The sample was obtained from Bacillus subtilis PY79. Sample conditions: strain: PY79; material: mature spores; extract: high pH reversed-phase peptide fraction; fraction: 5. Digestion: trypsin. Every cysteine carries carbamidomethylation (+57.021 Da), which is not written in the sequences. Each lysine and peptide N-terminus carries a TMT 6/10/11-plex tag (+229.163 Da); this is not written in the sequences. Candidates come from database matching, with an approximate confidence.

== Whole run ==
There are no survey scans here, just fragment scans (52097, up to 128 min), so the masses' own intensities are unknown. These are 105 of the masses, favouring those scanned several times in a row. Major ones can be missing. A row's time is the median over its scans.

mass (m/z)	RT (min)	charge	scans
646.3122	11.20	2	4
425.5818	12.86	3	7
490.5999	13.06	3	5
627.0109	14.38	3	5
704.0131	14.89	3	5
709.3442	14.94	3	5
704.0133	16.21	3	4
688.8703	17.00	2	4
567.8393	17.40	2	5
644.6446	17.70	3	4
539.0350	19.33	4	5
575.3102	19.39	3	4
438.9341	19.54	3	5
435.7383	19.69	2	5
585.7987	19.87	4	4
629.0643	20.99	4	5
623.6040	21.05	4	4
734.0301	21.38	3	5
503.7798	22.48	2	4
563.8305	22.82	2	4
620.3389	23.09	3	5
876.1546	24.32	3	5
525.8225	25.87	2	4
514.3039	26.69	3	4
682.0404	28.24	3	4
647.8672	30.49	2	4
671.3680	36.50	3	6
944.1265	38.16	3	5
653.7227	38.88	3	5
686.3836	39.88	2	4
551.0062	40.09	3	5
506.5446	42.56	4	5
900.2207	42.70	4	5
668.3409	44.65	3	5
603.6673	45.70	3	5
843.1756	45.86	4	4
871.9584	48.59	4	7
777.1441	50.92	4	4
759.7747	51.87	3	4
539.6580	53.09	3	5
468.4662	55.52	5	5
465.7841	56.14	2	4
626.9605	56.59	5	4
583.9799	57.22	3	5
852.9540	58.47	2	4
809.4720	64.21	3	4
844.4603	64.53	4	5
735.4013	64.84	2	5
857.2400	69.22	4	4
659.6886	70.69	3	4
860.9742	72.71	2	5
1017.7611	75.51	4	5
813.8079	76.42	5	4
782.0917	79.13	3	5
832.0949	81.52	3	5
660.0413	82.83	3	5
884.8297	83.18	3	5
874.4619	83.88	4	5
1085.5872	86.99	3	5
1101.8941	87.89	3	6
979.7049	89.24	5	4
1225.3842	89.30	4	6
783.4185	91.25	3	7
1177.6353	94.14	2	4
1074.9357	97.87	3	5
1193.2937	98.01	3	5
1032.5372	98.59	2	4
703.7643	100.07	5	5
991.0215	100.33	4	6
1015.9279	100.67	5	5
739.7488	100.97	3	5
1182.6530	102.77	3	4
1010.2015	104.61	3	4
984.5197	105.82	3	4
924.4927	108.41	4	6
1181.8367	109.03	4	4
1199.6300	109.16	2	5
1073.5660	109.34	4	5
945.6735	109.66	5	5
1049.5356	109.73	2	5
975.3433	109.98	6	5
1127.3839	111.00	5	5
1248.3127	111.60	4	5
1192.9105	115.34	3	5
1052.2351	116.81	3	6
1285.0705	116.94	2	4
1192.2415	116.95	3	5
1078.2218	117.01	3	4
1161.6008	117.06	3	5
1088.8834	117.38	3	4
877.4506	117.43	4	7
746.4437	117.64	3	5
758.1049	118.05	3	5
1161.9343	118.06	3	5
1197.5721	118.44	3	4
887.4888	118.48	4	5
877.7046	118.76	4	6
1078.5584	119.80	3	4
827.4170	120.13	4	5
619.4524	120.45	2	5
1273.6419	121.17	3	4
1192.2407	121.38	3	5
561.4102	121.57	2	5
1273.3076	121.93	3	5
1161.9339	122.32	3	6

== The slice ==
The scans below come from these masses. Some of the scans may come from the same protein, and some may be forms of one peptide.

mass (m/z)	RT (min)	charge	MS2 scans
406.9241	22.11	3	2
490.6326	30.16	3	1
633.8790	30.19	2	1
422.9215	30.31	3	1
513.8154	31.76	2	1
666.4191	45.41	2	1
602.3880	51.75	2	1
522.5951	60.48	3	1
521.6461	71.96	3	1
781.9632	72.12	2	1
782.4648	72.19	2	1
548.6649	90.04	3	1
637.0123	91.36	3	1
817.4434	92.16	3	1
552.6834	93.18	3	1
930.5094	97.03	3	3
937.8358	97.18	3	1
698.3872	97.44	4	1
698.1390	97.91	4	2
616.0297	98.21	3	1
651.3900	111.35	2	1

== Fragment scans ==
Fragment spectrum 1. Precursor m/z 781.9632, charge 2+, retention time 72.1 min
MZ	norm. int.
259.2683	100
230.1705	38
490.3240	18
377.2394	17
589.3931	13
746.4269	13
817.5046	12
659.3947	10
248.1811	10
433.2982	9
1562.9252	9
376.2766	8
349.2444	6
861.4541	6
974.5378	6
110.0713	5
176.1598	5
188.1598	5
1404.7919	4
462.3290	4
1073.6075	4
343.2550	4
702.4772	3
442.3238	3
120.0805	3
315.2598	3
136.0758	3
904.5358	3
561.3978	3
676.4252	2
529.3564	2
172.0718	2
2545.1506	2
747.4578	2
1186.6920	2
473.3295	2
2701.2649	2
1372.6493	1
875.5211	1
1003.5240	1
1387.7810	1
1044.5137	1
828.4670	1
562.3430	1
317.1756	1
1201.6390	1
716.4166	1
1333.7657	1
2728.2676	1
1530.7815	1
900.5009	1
Matched peaks: 376.2766 = y1 | 433.2982 = y2 | 562.3430 = y3 | 659.3947 = y4 | 746.4269 = y5 | 861.4541 = y6 | 974.5378 = y7 | 1073.6075 = y8 | 1186.6920 = y9 | 377.2394 = b1 | 490.3240 = b2 | 589.3931 = b3 | 702.4772 = b4 | 817.5046 = b5 | 904.5358 = b6 | 349.2444 = a1 | 462.3290 = a2 | 561.3978 = a3 | 1562.9252 = parent | 120.0805 = imm F | 230.1705 = tag ion
Interpretation: FLVIDSPEGK
Conf.: 99%

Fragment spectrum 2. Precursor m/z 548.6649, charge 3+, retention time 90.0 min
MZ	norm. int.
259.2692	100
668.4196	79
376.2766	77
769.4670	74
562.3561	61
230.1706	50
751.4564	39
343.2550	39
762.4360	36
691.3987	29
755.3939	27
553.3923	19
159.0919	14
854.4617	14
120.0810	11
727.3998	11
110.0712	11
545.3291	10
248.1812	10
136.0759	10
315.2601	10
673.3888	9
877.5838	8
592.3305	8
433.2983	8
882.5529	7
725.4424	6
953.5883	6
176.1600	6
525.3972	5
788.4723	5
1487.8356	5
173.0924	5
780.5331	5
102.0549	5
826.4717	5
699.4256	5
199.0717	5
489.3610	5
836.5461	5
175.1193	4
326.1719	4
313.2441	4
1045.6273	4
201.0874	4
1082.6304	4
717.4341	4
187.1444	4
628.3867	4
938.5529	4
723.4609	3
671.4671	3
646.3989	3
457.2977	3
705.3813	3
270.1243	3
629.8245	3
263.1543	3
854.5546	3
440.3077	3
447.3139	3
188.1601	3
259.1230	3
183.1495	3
Matched peaks: 376.2766 = y1 | 562.3561 = y2 | 691.3987 = y3 | 762.4360 = y4 | 343.2550 = b1 | 440.3077 = b2 | 553.3923 = b3 | 668.4196 = b4 | 769.4670 = b5 | 882.5529 = b6 | 953.5883 = b7 | 1082.6304 = b8 | 545.3291 = y2-NH3 | 673.3888 = y3-H2O | 751.4564 = b5-H2O | 315.2601 = a1 | 525.3972 = a3 | 854.5546 = a6 | 173.0924 = internal-AE-CO | 201.0874 = internal-AE | 326.1719 = internal-PID | 102.0549 = imm E | 159.0919 = imm W | 230.1706 = tag ion
Interpretation: LPIDTIAEWK
Conf.: 99%

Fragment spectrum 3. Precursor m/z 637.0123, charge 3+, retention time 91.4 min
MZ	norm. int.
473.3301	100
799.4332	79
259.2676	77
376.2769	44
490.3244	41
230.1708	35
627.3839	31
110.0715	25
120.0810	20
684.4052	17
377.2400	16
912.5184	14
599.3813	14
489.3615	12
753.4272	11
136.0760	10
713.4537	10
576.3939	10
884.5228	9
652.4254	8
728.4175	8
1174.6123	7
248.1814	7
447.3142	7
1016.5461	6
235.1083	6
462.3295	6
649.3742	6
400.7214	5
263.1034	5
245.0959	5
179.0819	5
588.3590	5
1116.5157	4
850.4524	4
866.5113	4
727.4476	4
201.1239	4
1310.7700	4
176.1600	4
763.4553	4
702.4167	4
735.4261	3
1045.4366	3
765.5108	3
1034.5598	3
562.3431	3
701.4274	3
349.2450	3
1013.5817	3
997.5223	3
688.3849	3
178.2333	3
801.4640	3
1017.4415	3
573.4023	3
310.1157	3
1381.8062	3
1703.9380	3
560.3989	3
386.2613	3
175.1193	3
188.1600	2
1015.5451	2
Matched peaks: -
Interpretation: unassigned

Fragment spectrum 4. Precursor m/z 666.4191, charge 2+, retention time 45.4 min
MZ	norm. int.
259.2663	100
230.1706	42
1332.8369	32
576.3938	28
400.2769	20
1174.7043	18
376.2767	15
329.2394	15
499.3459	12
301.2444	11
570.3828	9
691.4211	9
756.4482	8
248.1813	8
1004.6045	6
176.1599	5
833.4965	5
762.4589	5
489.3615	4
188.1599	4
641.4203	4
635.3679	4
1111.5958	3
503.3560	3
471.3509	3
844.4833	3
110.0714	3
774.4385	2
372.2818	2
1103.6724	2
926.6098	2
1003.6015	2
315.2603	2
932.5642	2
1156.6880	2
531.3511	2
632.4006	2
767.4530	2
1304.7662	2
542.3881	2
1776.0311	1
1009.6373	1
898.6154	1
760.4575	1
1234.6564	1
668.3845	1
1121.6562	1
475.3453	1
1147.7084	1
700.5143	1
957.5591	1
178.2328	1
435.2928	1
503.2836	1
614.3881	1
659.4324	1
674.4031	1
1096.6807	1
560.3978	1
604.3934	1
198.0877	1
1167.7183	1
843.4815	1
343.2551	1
Matched peaks: 376.2767 = y1 | 489.3615 = y2 | 576.3938 = y3 | 833.4965 = y5 | 932.5642 = y6 | 1003.6015 = y7 | 329.2394 = b1 | 400.2769 = b2 | 499.3459 = b3 | 756.4482 = b5 | 843.4815 = b6 | 301.2444 = a1 | 372.2818 = a2 | 471.3509 = a3 | 230.1706 = tag ion
Interpretation: VAVEQSLK
Conf.: 98%

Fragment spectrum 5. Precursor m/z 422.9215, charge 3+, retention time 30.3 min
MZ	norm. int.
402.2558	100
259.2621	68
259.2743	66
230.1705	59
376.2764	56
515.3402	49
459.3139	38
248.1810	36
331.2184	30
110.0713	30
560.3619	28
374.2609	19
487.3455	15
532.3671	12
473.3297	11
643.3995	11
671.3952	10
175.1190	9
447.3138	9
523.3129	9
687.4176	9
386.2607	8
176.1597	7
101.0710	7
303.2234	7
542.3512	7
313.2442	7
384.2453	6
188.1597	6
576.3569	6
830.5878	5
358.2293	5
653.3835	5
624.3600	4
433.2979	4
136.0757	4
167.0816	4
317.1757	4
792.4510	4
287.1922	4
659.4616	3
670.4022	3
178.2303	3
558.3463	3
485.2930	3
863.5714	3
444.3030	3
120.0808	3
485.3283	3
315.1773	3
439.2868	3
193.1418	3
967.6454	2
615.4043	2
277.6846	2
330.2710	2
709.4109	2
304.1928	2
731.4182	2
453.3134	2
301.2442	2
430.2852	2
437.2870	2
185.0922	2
Matched peaks: 376.2764 = y1 | 523.3129 = y2 | 624.3600 = y3 | 331.2184 = b1 | 402.2558 = b2 | 515.3402 = b3 | 643.3995 = b4 | 459.3139 = y2-CH4SO | 560.3619 = y3-CH4SO | 384.2453 = b2-H2O | 303.2234 = a1 | 374.2609 = a2 | 487.3455 = a3 | 615.4043 = a4 | 101.0710 = imm Q | 230.1705 = tag ion
Interpretation: TALQTM(+15.99)K
Conf.: 99%

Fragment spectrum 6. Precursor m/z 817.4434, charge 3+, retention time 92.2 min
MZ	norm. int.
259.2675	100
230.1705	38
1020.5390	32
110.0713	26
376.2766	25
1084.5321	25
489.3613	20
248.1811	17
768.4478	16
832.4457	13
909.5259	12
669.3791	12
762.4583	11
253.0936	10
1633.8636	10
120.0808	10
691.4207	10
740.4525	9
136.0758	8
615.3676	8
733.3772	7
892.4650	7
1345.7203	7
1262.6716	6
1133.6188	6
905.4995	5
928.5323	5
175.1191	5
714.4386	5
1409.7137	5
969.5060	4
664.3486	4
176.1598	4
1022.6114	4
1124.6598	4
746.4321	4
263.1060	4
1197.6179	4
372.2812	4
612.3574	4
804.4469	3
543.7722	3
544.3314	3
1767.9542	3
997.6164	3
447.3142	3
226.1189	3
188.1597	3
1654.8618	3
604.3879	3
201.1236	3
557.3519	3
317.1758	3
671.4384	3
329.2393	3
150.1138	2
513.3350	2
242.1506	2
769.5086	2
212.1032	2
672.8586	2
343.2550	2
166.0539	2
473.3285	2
Matched peaks: 376.2766 = y1 | 489.3613 = y2 | 604.3879 = y3 | 691.4207 = y4 | 762.4583 = y5 | 909.5259 = y6 | 1022.6114 = y7 | 733.3772 = b5 | 832.4457 = b6 | 969.5060 = b7 | 1084.5321 = b8 | 1197.6179 = b9 | 612.3574 = b4-CH4SO | 669.3791 = b5-CH4SO | 768.4478 = b6-CH4SO | 1020.5390 = b8-CH4SO | 1133.6188 = b9-CH4SO | 804.4469 = a6 | 110.0713 = imm H | 120.0808 = imm F | 230.1705 = tag ion
Interpretation: M(+15.99)IGEGVHDLQTLFASDLK with an M+2 precursor
Conf.: 75%
Next best: M(+15.99)IGEGVHDLQ(+0.98)TLFASDLK with an M+1 precursor (25%)

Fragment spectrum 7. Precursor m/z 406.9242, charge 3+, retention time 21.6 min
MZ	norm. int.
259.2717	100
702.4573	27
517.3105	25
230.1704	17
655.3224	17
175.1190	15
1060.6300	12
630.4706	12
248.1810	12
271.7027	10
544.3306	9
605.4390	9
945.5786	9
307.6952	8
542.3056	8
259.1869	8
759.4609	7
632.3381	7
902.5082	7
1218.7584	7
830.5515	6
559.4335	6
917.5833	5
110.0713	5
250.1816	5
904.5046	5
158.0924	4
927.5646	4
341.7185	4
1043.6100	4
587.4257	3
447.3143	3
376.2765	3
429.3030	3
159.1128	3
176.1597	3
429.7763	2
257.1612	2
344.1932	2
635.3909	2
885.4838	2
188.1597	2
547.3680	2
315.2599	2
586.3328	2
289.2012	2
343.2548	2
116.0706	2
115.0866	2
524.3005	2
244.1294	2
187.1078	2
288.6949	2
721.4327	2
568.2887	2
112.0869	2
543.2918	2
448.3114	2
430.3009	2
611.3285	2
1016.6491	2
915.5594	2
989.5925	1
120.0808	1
Matched peaks: 175.1190 = y1 | 517.3105 = y5 | 632.3381 = y6 | 587.4257 = b1 | 702.4573 = b2 | 429.7763 = b4++ | 945.5786 = b5 | 158.0924 = y1-NH3 | 257.1612 = y2-NH3 | 344.1932 = y3-NH3 | 927.5646 = b5-H2O | 559.4335 = a1 | 917.5833 = a5 | 1218.7584 = parent | 244.1294 = internal-GVS | 112.0869 = imm R-NH3 | 230.1704 = tag ion
Interpretation: KN(+0.98)GVSVR
Conf.: 99%

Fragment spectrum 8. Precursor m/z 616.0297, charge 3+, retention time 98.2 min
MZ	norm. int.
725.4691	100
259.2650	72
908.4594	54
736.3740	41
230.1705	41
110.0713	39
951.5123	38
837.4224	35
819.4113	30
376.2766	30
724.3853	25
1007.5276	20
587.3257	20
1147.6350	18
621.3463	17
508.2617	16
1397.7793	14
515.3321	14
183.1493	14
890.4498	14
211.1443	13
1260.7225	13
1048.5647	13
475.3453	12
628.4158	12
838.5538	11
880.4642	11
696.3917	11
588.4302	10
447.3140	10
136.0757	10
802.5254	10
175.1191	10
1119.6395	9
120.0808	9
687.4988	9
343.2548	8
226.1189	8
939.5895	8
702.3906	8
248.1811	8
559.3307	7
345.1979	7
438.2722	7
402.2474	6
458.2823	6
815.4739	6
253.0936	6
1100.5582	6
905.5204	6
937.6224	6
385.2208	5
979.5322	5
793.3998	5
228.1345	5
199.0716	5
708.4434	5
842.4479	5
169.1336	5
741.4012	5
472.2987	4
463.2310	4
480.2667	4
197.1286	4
Matched peaks: 175.1191 = y1 | 402.2474 = y3 | 515.3321 = y4 | 628.4158 = y5 | 725.4691 = y6 | 838.5538 = y7 | 937.6224 = y8 | 345.1979 = b1 | 508.2617 = b2 | 621.3463 = b3 | 736.3740 = b4 | 837.4224 = b5 | 908.4594 = b6 | 1007.5276 = b7 | 385.2208 = y3-NH3 | 708.4434 = y6-NH3 | 819.4113 = b5-H2O | 890.4498 = b6-H2O | 480.2667 = a2 | 880.4642 = a6 | 979.5322 = a7 | 183.1493 = internal-IP-CO | 211.1443 = internal-IP | 228.1345 = internal-IN | 438.2722 = internal-PLIN | 136.0757 = imm Y | 230.1705 = tag ion
Interpretation: DYIDTAVIPLINIR with an M+1 precursor
Conf.: 99%

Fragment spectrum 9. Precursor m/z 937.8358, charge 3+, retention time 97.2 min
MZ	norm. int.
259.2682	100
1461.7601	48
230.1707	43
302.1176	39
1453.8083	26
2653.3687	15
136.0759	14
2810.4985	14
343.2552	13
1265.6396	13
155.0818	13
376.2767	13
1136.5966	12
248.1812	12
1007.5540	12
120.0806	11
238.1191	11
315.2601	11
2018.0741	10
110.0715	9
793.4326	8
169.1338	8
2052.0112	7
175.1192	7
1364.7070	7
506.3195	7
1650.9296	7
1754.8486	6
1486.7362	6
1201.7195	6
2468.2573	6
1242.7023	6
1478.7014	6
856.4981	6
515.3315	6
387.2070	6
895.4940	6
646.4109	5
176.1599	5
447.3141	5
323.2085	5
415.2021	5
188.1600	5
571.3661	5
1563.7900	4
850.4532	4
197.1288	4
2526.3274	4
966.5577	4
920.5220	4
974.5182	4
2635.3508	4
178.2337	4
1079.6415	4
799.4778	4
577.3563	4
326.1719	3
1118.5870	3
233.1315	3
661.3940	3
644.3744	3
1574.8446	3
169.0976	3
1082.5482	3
Matched peaks: 376.2767 = y1 | 447.3141 = y2 | 646.4109 = y4 | 343.2552 = b1 | 506.3195 = b2 | 577.3563 = b3 | 793.4326 = b5 | 850.4532 = b6 | 1478.7014 = b11 | 1754.8486 = b13 | 1082.5482 = b8-H2O | 315.2601 = a1 | 136.0759 = imm Y | 230.1707 = tag ion
Interpretation: IYATDGYSLENIYLANIAQAK plus a sodium ion in place of a proton (+21.982 Da), site not determined
Conf.: 75%
Next best: something else (25%)

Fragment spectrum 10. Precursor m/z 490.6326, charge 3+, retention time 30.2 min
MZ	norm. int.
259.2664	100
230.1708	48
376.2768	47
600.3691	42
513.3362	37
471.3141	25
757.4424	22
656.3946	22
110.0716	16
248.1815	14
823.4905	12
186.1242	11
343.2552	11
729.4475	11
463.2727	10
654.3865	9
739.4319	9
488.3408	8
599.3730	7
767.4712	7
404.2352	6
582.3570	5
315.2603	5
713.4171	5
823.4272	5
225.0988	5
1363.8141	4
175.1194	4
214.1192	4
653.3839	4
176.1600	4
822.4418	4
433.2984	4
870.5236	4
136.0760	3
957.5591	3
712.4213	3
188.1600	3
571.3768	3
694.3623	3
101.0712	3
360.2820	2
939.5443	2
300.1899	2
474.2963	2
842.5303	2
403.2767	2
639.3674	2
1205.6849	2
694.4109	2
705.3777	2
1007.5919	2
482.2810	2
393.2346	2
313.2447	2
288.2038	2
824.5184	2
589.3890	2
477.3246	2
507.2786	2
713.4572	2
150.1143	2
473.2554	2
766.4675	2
Matched peaks: 376.2768 = y1 | 513.3362 = y2 | 600.3691 = y3 | 713.4572 = y4 | 343.2552 = b1 | 471.3141 = b2 | 599.3730 = b3 | 656.3946 = b4 | 757.4424 = b5 | 870.5236 = b6 | 957.5591 = b7 | 582.3570 = y3-H2O | 639.3674 = b4-NH3 | 739.4319 = b5-H2O | 939.5443 = b7-H2O | 315.2603 = a1 | 571.3768 = a3 | 729.4475 = a5 | 842.5303 = a6 | 225.0988 = internal-SH | 101.0712 = imm Q | 110.0716 = imm H | 230.1708 = tag ion
Interpretation: LQQGTISHK
Conf.: 99%

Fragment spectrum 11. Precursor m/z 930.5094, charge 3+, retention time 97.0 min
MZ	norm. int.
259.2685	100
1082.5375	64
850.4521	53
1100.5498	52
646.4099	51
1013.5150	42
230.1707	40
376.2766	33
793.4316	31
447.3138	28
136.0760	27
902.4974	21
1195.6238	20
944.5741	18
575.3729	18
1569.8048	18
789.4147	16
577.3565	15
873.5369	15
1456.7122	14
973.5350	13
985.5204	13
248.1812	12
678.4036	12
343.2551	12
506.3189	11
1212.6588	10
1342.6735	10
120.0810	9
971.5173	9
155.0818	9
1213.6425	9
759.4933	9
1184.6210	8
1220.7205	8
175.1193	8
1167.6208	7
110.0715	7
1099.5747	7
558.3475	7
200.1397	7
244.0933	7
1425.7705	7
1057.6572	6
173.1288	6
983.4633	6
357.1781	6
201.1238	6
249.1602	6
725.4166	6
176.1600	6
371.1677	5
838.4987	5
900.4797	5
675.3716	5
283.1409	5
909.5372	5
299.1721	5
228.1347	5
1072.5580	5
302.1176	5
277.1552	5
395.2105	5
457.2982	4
Matched peaks: 376.2766 = y1 | 447.3138 = y2 | 575.3729 = y3 | 646.4099 = y4 | 759.4933 = y5 | 873.5369 = y6 | 944.5741 = y7 | 1057.6572 = y8 | 1220.7205 = y9 | 343.2551 = b1 | 506.3189 = b2 | 577.3565 = b3 | 678.4036 = b4 | 793.4316 = b5 | 850.4521 = b6 | 1013.5150 = b7 | 1100.5498 = b8 | 1213.6425 = b9 | 1342.6735 = b10 | 1456.7122 = b11 | 1569.8048 = b12 | 558.3475 = y3-NH3 | 1082.5375 = b8-H2O | 1195.6238 = b9-H2O | 985.5204 = a7 | 1072.5580 = a8 | 173.1288 = internal-SL-CO | 200.1397 = internal-NI-CO | 201.1238 = internal-SL | 228.1347 = internal-NI | 244.0933 = internal-EN | 249.1602 = internal-IY-CO | 277.1552 = internal-IY | 299.1721 = internal-LAN | 357.1781 = internal-LEN | 136.0760 = imm Y | 230.1707 = tag ion
Interpretation: IYATDGYSLENIYLANIAQAK
Conf.: 99%

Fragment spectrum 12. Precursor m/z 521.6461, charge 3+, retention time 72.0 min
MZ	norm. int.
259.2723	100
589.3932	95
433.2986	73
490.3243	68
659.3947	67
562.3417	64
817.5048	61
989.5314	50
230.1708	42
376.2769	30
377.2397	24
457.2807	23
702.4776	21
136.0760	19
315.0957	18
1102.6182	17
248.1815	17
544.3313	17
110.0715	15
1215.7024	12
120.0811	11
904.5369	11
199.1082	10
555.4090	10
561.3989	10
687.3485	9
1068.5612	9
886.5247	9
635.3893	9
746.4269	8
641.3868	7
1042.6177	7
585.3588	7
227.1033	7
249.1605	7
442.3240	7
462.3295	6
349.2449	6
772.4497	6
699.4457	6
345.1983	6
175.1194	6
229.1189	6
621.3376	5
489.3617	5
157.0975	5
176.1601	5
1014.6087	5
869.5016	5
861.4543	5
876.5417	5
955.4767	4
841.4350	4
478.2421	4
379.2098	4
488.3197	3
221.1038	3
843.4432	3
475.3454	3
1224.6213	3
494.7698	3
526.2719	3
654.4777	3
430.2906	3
Same neutral mass as scan 1, in a different charge state and at about the same time. Shared peaks include scan 1's b5, b6, y1, y2, y3, y4, y5 and y6.
Matched peaks: 376.2769 = y1 | 433.2986 = y2 | 562.3417 = y3 | 659.3947 = y4 | 746.4269 = y5 | 861.4543 = y6 | 377.2397 = b1 | 490.3243 = b2 | 589.3932 = b3 | 702.4776 = b4 | 817.5048 = b5 | 904.5369 = b6 | 544.3313 = y3-H2O | 641.3868 = y4-H2O | 843.4432 = y6-H2O | 886.5247 = b6-H2O | 349.2449 = a1 | 462.3295 = a2 | 561.3989 = a3 | 876.5417 = a6 | 199.1082 = internal-PE-CO | 227.1033 = internal-PE | 229.1189 = internal-ID | 120.0811 = imm F | 230.1708 = tag ion
Interpretation: FLVIDSPEGK
Conf.: 99%

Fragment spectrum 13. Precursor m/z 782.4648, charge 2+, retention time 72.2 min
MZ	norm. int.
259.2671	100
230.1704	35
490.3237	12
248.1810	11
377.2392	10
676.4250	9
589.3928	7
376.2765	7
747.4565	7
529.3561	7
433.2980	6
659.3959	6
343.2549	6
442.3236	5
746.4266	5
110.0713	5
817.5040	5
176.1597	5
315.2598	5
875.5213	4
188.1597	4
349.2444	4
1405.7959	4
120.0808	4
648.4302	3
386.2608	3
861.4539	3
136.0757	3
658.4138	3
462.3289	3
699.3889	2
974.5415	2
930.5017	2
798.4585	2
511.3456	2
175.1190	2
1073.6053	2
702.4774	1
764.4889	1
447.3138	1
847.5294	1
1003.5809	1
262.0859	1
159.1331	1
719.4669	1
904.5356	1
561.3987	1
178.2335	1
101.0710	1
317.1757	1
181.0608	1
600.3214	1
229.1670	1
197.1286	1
Matched peaks: 376.2765 = y1 | 433.2980 = y2 | 659.3959 = y4 | 746.4266 = y5 | 861.4539 = y6 | 974.5415 = y7 | 1073.6053 = y8 | 377.2392 = b1 | 490.3237 = b2 | 589.3928 = b3 | 702.4774 = b4 | 817.5040 = b5 | 904.5356 = b6 | 349.2444 = a1 | 462.3289 = a2 | 561.3987 = a3 | 120.0808 = imm F | 230.1704 = tag ion
Interpretation: FLVIDSPEGK with an M+1 precursor
Conf.: 99%

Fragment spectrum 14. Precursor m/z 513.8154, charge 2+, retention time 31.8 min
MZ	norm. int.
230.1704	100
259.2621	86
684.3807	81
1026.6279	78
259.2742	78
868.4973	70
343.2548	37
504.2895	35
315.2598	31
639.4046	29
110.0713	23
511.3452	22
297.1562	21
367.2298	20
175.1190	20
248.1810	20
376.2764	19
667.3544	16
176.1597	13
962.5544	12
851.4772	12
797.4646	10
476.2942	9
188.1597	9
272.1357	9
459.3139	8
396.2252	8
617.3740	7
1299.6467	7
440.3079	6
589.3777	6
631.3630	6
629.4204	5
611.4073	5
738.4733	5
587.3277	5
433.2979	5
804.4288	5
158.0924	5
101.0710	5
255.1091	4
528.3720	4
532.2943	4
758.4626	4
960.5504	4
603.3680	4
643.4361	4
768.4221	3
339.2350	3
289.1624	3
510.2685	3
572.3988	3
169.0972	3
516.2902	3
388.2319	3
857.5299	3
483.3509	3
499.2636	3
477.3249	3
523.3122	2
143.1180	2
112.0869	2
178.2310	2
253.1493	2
Matched peaks: 175.1190 = y1 | 289.1624 = y2 | 388.2319 = y3 | 516.2902 = y4 | 587.3277 = y5 | 684.3807 = y6 | 343.2548 = b1 | 440.3079 = b2 | 511.3452 = b3 | 639.4046 = b4 | 738.4733 = b5 | 158.0924 = y1-NH3 | 272.1357 = y2-NH3 | 499.2636 = y4-NH3 | 667.3544 = y6-NH3 | 315.2598 = a1 | 483.3509 = a3 | 611.4073 = a4 | 1026.6279 = parent | 297.1562 = internal-PAQ | 396.2252 = internal-PAQV | 510.2685 = internal-PAQVN | 101.0710 = imm Q | 112.0869 = imm R-NH3 | 230.1704 = tag ion
Interpretation: LPAQVNR
Conf.: 99%

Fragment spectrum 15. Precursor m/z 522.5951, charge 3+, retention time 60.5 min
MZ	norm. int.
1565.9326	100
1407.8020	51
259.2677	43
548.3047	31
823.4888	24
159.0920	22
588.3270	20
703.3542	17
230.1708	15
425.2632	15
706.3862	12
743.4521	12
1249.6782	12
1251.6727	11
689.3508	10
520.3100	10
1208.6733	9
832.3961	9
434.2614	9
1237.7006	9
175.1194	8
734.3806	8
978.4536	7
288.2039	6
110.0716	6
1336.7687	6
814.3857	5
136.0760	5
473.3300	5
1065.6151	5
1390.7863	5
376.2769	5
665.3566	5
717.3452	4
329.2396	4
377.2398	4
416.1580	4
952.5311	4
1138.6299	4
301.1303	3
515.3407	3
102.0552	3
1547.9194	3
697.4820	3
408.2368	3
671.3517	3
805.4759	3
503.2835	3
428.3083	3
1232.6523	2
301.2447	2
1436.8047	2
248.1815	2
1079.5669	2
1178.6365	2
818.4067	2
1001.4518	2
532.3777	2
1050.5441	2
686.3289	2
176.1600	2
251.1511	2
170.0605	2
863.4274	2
Matched peaks: 175.1194 = y1 | 288.2039 = y2 | 425.2632 = y3 | 588.3270 = y4 | 703.3542 = y5 | 832.3961 = y6 | 377.2398 = b1 | 434.2614 = b2 | 548.3047 = b3 | 734.3806 = b4 | 863.4274 = b5 | 978.4536 = b6 | 408.2368 = y3-NH3 | 686.3289 = y5-NH3 | 814.3857 = y6-H2O | 1001.4518 = y7-NH3 | 520.3100 = a3 | 706.3862 = a4 | 416.1580 = internal-DYH | 102.0552 = imm E | 110.0716 = imm H | 136.0760 = imm Y | 159.0920 = imm W | 230.1708 = tag ion
Interpretation: FGNWEDYHLR
Conf.: 99%

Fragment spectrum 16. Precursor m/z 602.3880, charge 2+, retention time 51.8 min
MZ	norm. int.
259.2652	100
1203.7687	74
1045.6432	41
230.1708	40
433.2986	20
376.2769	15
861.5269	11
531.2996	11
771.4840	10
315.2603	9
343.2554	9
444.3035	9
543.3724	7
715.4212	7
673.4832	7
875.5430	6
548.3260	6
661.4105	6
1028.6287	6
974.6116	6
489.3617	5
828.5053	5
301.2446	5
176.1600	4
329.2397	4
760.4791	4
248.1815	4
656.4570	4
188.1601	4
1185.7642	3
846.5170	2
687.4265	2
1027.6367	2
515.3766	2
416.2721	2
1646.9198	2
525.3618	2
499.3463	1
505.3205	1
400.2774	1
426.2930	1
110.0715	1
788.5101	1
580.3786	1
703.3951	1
Matched peaks: 376.2769 = y1 | 433.2986 = y2 | 548.3260 = y3 | 661.4105 = y4 | 760.4791 = y5 | 861.5269 = y6 | 343.2554 = b1 | 444.3035 = b2 | 543.3724 = b3 | 656.4570 = b4 | 771.4840 = b5 | 828.5053 = b6 | 416.2721 = y2-NH3 | 531.2996 = y3-NH3 | 426.2930 = b2-H2O | 525.3618 = b3-H2O | 315.2603 = a1 | 515.3766 = a3 | 1203.7687 = parent | 230.1708 = tag ion
Interpretation: ITVIDGK
Conf.: 99%

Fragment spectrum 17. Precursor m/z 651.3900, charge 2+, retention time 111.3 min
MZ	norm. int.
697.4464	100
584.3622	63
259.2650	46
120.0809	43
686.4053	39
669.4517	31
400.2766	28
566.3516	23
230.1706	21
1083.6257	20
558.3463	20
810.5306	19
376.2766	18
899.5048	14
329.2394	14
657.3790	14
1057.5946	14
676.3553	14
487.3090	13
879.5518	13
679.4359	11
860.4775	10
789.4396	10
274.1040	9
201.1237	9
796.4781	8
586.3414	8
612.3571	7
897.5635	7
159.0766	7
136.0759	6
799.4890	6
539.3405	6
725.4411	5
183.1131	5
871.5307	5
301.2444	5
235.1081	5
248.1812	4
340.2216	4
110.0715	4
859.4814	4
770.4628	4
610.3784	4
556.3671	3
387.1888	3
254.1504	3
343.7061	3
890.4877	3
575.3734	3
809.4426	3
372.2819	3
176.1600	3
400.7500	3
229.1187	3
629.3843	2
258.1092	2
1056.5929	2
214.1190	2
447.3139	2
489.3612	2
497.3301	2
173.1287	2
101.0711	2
Matched peaks: 487.3090 = b3 | 558.3463 = b4 | 686.4053 = b5 | 799.4890 = b6 | 1056.5929 = b9 | 101.0711 = imm Q | 230.1706 = tag ion | 1057.5946 = b9 isotope
Interpretation: SGLAQLAADLL with an M+1 precursor
Conf.: 55%
Next best: something else (45%)

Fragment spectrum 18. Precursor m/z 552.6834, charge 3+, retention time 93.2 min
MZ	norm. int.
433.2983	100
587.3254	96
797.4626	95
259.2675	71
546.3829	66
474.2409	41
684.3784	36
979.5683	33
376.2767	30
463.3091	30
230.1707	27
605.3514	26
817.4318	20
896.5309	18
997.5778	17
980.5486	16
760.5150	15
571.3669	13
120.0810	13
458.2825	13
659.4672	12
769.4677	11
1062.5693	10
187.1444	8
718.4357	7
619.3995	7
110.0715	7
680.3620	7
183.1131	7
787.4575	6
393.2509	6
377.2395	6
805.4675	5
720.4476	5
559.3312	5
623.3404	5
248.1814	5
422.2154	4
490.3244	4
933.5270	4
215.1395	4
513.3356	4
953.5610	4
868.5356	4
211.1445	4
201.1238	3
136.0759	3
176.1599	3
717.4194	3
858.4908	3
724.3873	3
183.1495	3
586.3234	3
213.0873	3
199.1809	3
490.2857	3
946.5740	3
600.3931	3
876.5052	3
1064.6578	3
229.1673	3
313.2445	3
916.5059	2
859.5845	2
Matched peaks: 376.2767 = y1 | 433.2983 = y2 | 546.3829 = y3 | 659.4672 = y4 | 760.5150 = y5 | 859.5845 = y6 | 474.2409 = b2 | 587.3254 = b3 | 684.3784 = b4 | 797.4626 = b5 | 896.5309 = b6 | 997.5778 = b7 | 979.5683 = b7-H2O | 559.3312 = a3 | 769.4677 = a5 | 868.5356 = a6 | 183.1131 = internal-VT-H2O | 183.1495 = internal-IP-CO | 187.1444 = internal-TL-CO | 201.1238 = internal-VT | 211.1445 = internal-IP | 215.1395 = internal-TL | 230.1707 = tag ion
Interpretation: EDIPLVTLIGK
Conf.: 99%
Apparently also in the isolation window: VEIFSAGEIVDVTGVSK (4+, m/z 552.82): 458.2825 = b2 | 463.3091 = y2 | 571.3669 = b3 | 619.3995 = y4 | 718.4357 = b4 | 720.4476 = y5 | 805.4675 = b5 | 876.5052 = b6 | 933.5270 = b7 | 1062.5693 = b8

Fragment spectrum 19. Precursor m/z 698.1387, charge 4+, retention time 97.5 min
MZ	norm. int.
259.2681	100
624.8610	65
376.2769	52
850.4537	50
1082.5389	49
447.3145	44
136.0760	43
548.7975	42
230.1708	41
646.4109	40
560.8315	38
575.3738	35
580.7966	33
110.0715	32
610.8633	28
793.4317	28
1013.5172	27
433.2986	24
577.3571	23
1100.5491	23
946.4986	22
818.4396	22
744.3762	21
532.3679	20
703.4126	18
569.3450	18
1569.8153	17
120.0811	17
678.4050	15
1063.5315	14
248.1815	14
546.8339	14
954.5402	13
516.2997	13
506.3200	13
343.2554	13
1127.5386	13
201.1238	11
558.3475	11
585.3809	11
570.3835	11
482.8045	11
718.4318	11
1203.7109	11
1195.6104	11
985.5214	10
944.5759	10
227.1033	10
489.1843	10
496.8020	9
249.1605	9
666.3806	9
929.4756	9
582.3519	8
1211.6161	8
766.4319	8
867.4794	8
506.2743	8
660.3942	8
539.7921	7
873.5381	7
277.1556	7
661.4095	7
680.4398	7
The same neutral mass as scan 11, at another charge and at about the same time. The peaks in common include that scan's b8, b12, y1, y2, y3, y4, y6 and y7.
Matched peaks: 376.2769 = y1 | 447.3145 = y2 | 575.3738 = y3 | 646.4109 = y4 | 873.5381 = y6 | 944.5759 = y7 | 610.8633 = y9++ | 343.2554 = b1 | 506.3200 = b2 | 577.3571 = b3 | 678.4050 = b4 | 793.4317 = b5 | 850.4537 = b6 | 1013.5172 = b7 | 1100.5491 = b8 | 1569.8153 = b12 | 558.3475 = y3-NH3 | 660.3942 = b4-H2O | 1082.5389 = b8-H2O | 985.5214 = a7 | 201.1238 = internal-SL | 249.1605 = internal-IY-CO | 277.1556 = internal-IY | 136.0760 = imm Y | 230.1708 = tag ion
Interpretation: IYATDGYSLENIYLANIAQAK
Conf.: 90%

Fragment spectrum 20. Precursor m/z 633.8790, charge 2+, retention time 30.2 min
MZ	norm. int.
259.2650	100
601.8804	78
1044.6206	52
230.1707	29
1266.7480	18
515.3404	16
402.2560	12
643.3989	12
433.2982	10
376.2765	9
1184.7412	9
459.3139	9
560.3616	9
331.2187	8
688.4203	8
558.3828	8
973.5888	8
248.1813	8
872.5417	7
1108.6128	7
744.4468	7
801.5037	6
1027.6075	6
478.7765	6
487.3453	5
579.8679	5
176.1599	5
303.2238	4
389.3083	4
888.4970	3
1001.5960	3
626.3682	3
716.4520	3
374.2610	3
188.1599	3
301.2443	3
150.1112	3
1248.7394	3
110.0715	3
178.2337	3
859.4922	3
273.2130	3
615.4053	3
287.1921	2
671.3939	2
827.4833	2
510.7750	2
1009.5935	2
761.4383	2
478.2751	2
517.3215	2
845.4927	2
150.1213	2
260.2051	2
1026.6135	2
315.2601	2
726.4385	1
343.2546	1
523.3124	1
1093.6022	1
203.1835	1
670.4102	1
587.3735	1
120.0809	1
Same neutral mass as scan 5, in a different charge state and at about the same time. The peaks in common include scan 5's b1, b2, b3, b4, y1 and y2.
Matched peaks: 376.2765 = y1 | 523.3124 = y2 | 331.2187 = b1 | 402.2560 = b2 | 515.3404 = b3 | 643.3989 = b4 | 744.4468 = b5 | 459.3139 = y2-CH4SO | 560.3616 = y3-CH4SO | 688.4203 = y4-CH4SO | 801.5037 = y5-CH4SO | 872.5417 = y6-CH4SO | 626.3682 = b4-NH3 | 726.4385 = b5-H2O | 827.4833 = b6-CH4SO | 303.2238 = a1 | 374.2610 = a2 | 487.3453 = a3 | 615.4053 = a4 | 716.4520 = a5 | 601.8804 = parent-CH4SO++ | 1266.7480 = parent | 230.1707 = tag ion
Interpretation: TALQTM(+15.99)K
Conf.: 99%

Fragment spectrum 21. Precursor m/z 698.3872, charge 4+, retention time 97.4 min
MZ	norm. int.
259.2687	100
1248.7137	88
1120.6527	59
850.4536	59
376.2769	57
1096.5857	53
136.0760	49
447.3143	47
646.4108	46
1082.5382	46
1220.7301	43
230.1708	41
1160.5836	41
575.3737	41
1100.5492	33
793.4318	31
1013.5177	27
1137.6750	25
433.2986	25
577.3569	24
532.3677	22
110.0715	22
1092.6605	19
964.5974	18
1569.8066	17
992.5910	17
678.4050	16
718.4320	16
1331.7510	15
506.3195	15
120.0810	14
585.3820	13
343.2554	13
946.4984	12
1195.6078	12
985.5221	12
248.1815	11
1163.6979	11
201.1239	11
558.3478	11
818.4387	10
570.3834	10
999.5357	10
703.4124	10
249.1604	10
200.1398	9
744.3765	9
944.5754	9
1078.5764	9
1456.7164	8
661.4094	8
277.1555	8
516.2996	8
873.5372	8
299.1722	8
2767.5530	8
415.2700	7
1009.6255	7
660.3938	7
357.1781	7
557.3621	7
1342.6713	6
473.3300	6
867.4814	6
Matched peaks: 376.2769 = y1 | 447.3143 = y2 | 575.3737 = y3 | 646.4108 = y4 | 873.5372 = y6 | 944.5754 = y7 | 1220.7301 = y9 | 343.2554 = b1 | 506.3195 = b2 | 577.3569 = b3 | 678.4050 = b4 | 793.4318 = b5 | 850.4536 = b6 | 1013.5177 = b7 | 1100.5492 = b8 | 1342.6713 = b10 | 1456.7164 = b11 | 1569.8066 = b12 | 557.3621 = y3-H2O | 558.3478 = y3-NH3 | 660.3938 = b4-H2O | 1082.5382 = b8-H2O | 985.5221 = a7 | 201.1239 = internal-SL | 249.1604 = internal-IY-CO | 277.1555 = internal-IY | 299.1722 = internal-LAN | 357.1781 = internal-LEN | 136.0760 = imm Y | 230.1708 = tag ion
Interpretation: IYATDGYSLENIYLANIAQAK with an M+1 precursor
Conf.: 99%

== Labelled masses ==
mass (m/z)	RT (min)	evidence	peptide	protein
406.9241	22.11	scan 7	KN(+0.98)GVSVR	clsB
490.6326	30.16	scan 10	LQQGTISHK	clsB
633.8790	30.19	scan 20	TALQTM(+15.99)K	clsB
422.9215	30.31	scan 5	TALQTM(+15.99)K	clsB
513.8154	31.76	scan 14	LPAQVNR	ydgI
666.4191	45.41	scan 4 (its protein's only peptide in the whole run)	VAVEQSLK	pksL (rests on one peptide)
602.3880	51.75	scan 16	ITVIDGK	clsB
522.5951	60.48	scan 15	FGNWEDYHLR	clsB
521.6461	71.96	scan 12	FLVIDSPEGK	ydgI
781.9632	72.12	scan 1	FLVIDSPEGK	ydgI
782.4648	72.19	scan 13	FLVIDSPEGK with an M+1 precursor	ydgI
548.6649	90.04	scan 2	LPIDTIAEWK	ydgI
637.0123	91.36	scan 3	unknown	-
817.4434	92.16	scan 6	M(+15.99)IGEGVHDLQTLFASDLK with an M+2 precursor (uncertain)	clsB
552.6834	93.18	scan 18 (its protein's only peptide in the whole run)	EDIPLVTLIGK	ylaK (rests on one peptide)
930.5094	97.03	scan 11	IYATDGYSLENIYLANIAQAK	clsB
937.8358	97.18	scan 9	IYATDGYSLENIYLANIAQAK, carrying a sodium ion in place of a proton (+21.982 Da) at an undetermined site (uncertain)	clsB, if the peptide is right
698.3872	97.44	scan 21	IYATDGYSLENIYLANIAQAK with an M+1 precursor	clsB
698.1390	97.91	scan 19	IYATDGYSLENIYLANIAQAK	clsB
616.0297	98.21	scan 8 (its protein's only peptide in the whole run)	DYIDTAVIPLINIR with an M+1 precursor	ypiF (rests on one peptide)
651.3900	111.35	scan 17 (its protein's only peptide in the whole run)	SGLAQLAADLL with an M+1 precursor (uncertain)	ylaK, if the peptide is right (rests on one peptide)

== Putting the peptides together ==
- Scans 1, 2, 12, 13 and 14: 3 peptides of Putative NAD(P)H nitroreductase YdgI (ydgI, P96707). These scans cover residues 52-61, 126-132 and 200-209 of its 209 residues.
- Scans 5, 6, 7, 10, 11, 15, 16, 19, 20 and 21: 7 peptides of Minor cardiolipin synthase ClsB (clsB, P45865). These scans cover residues 114-120, 149-155, 175-202, 217-246 and 271-277 of its 398 residues. Scan 9 may belong here too.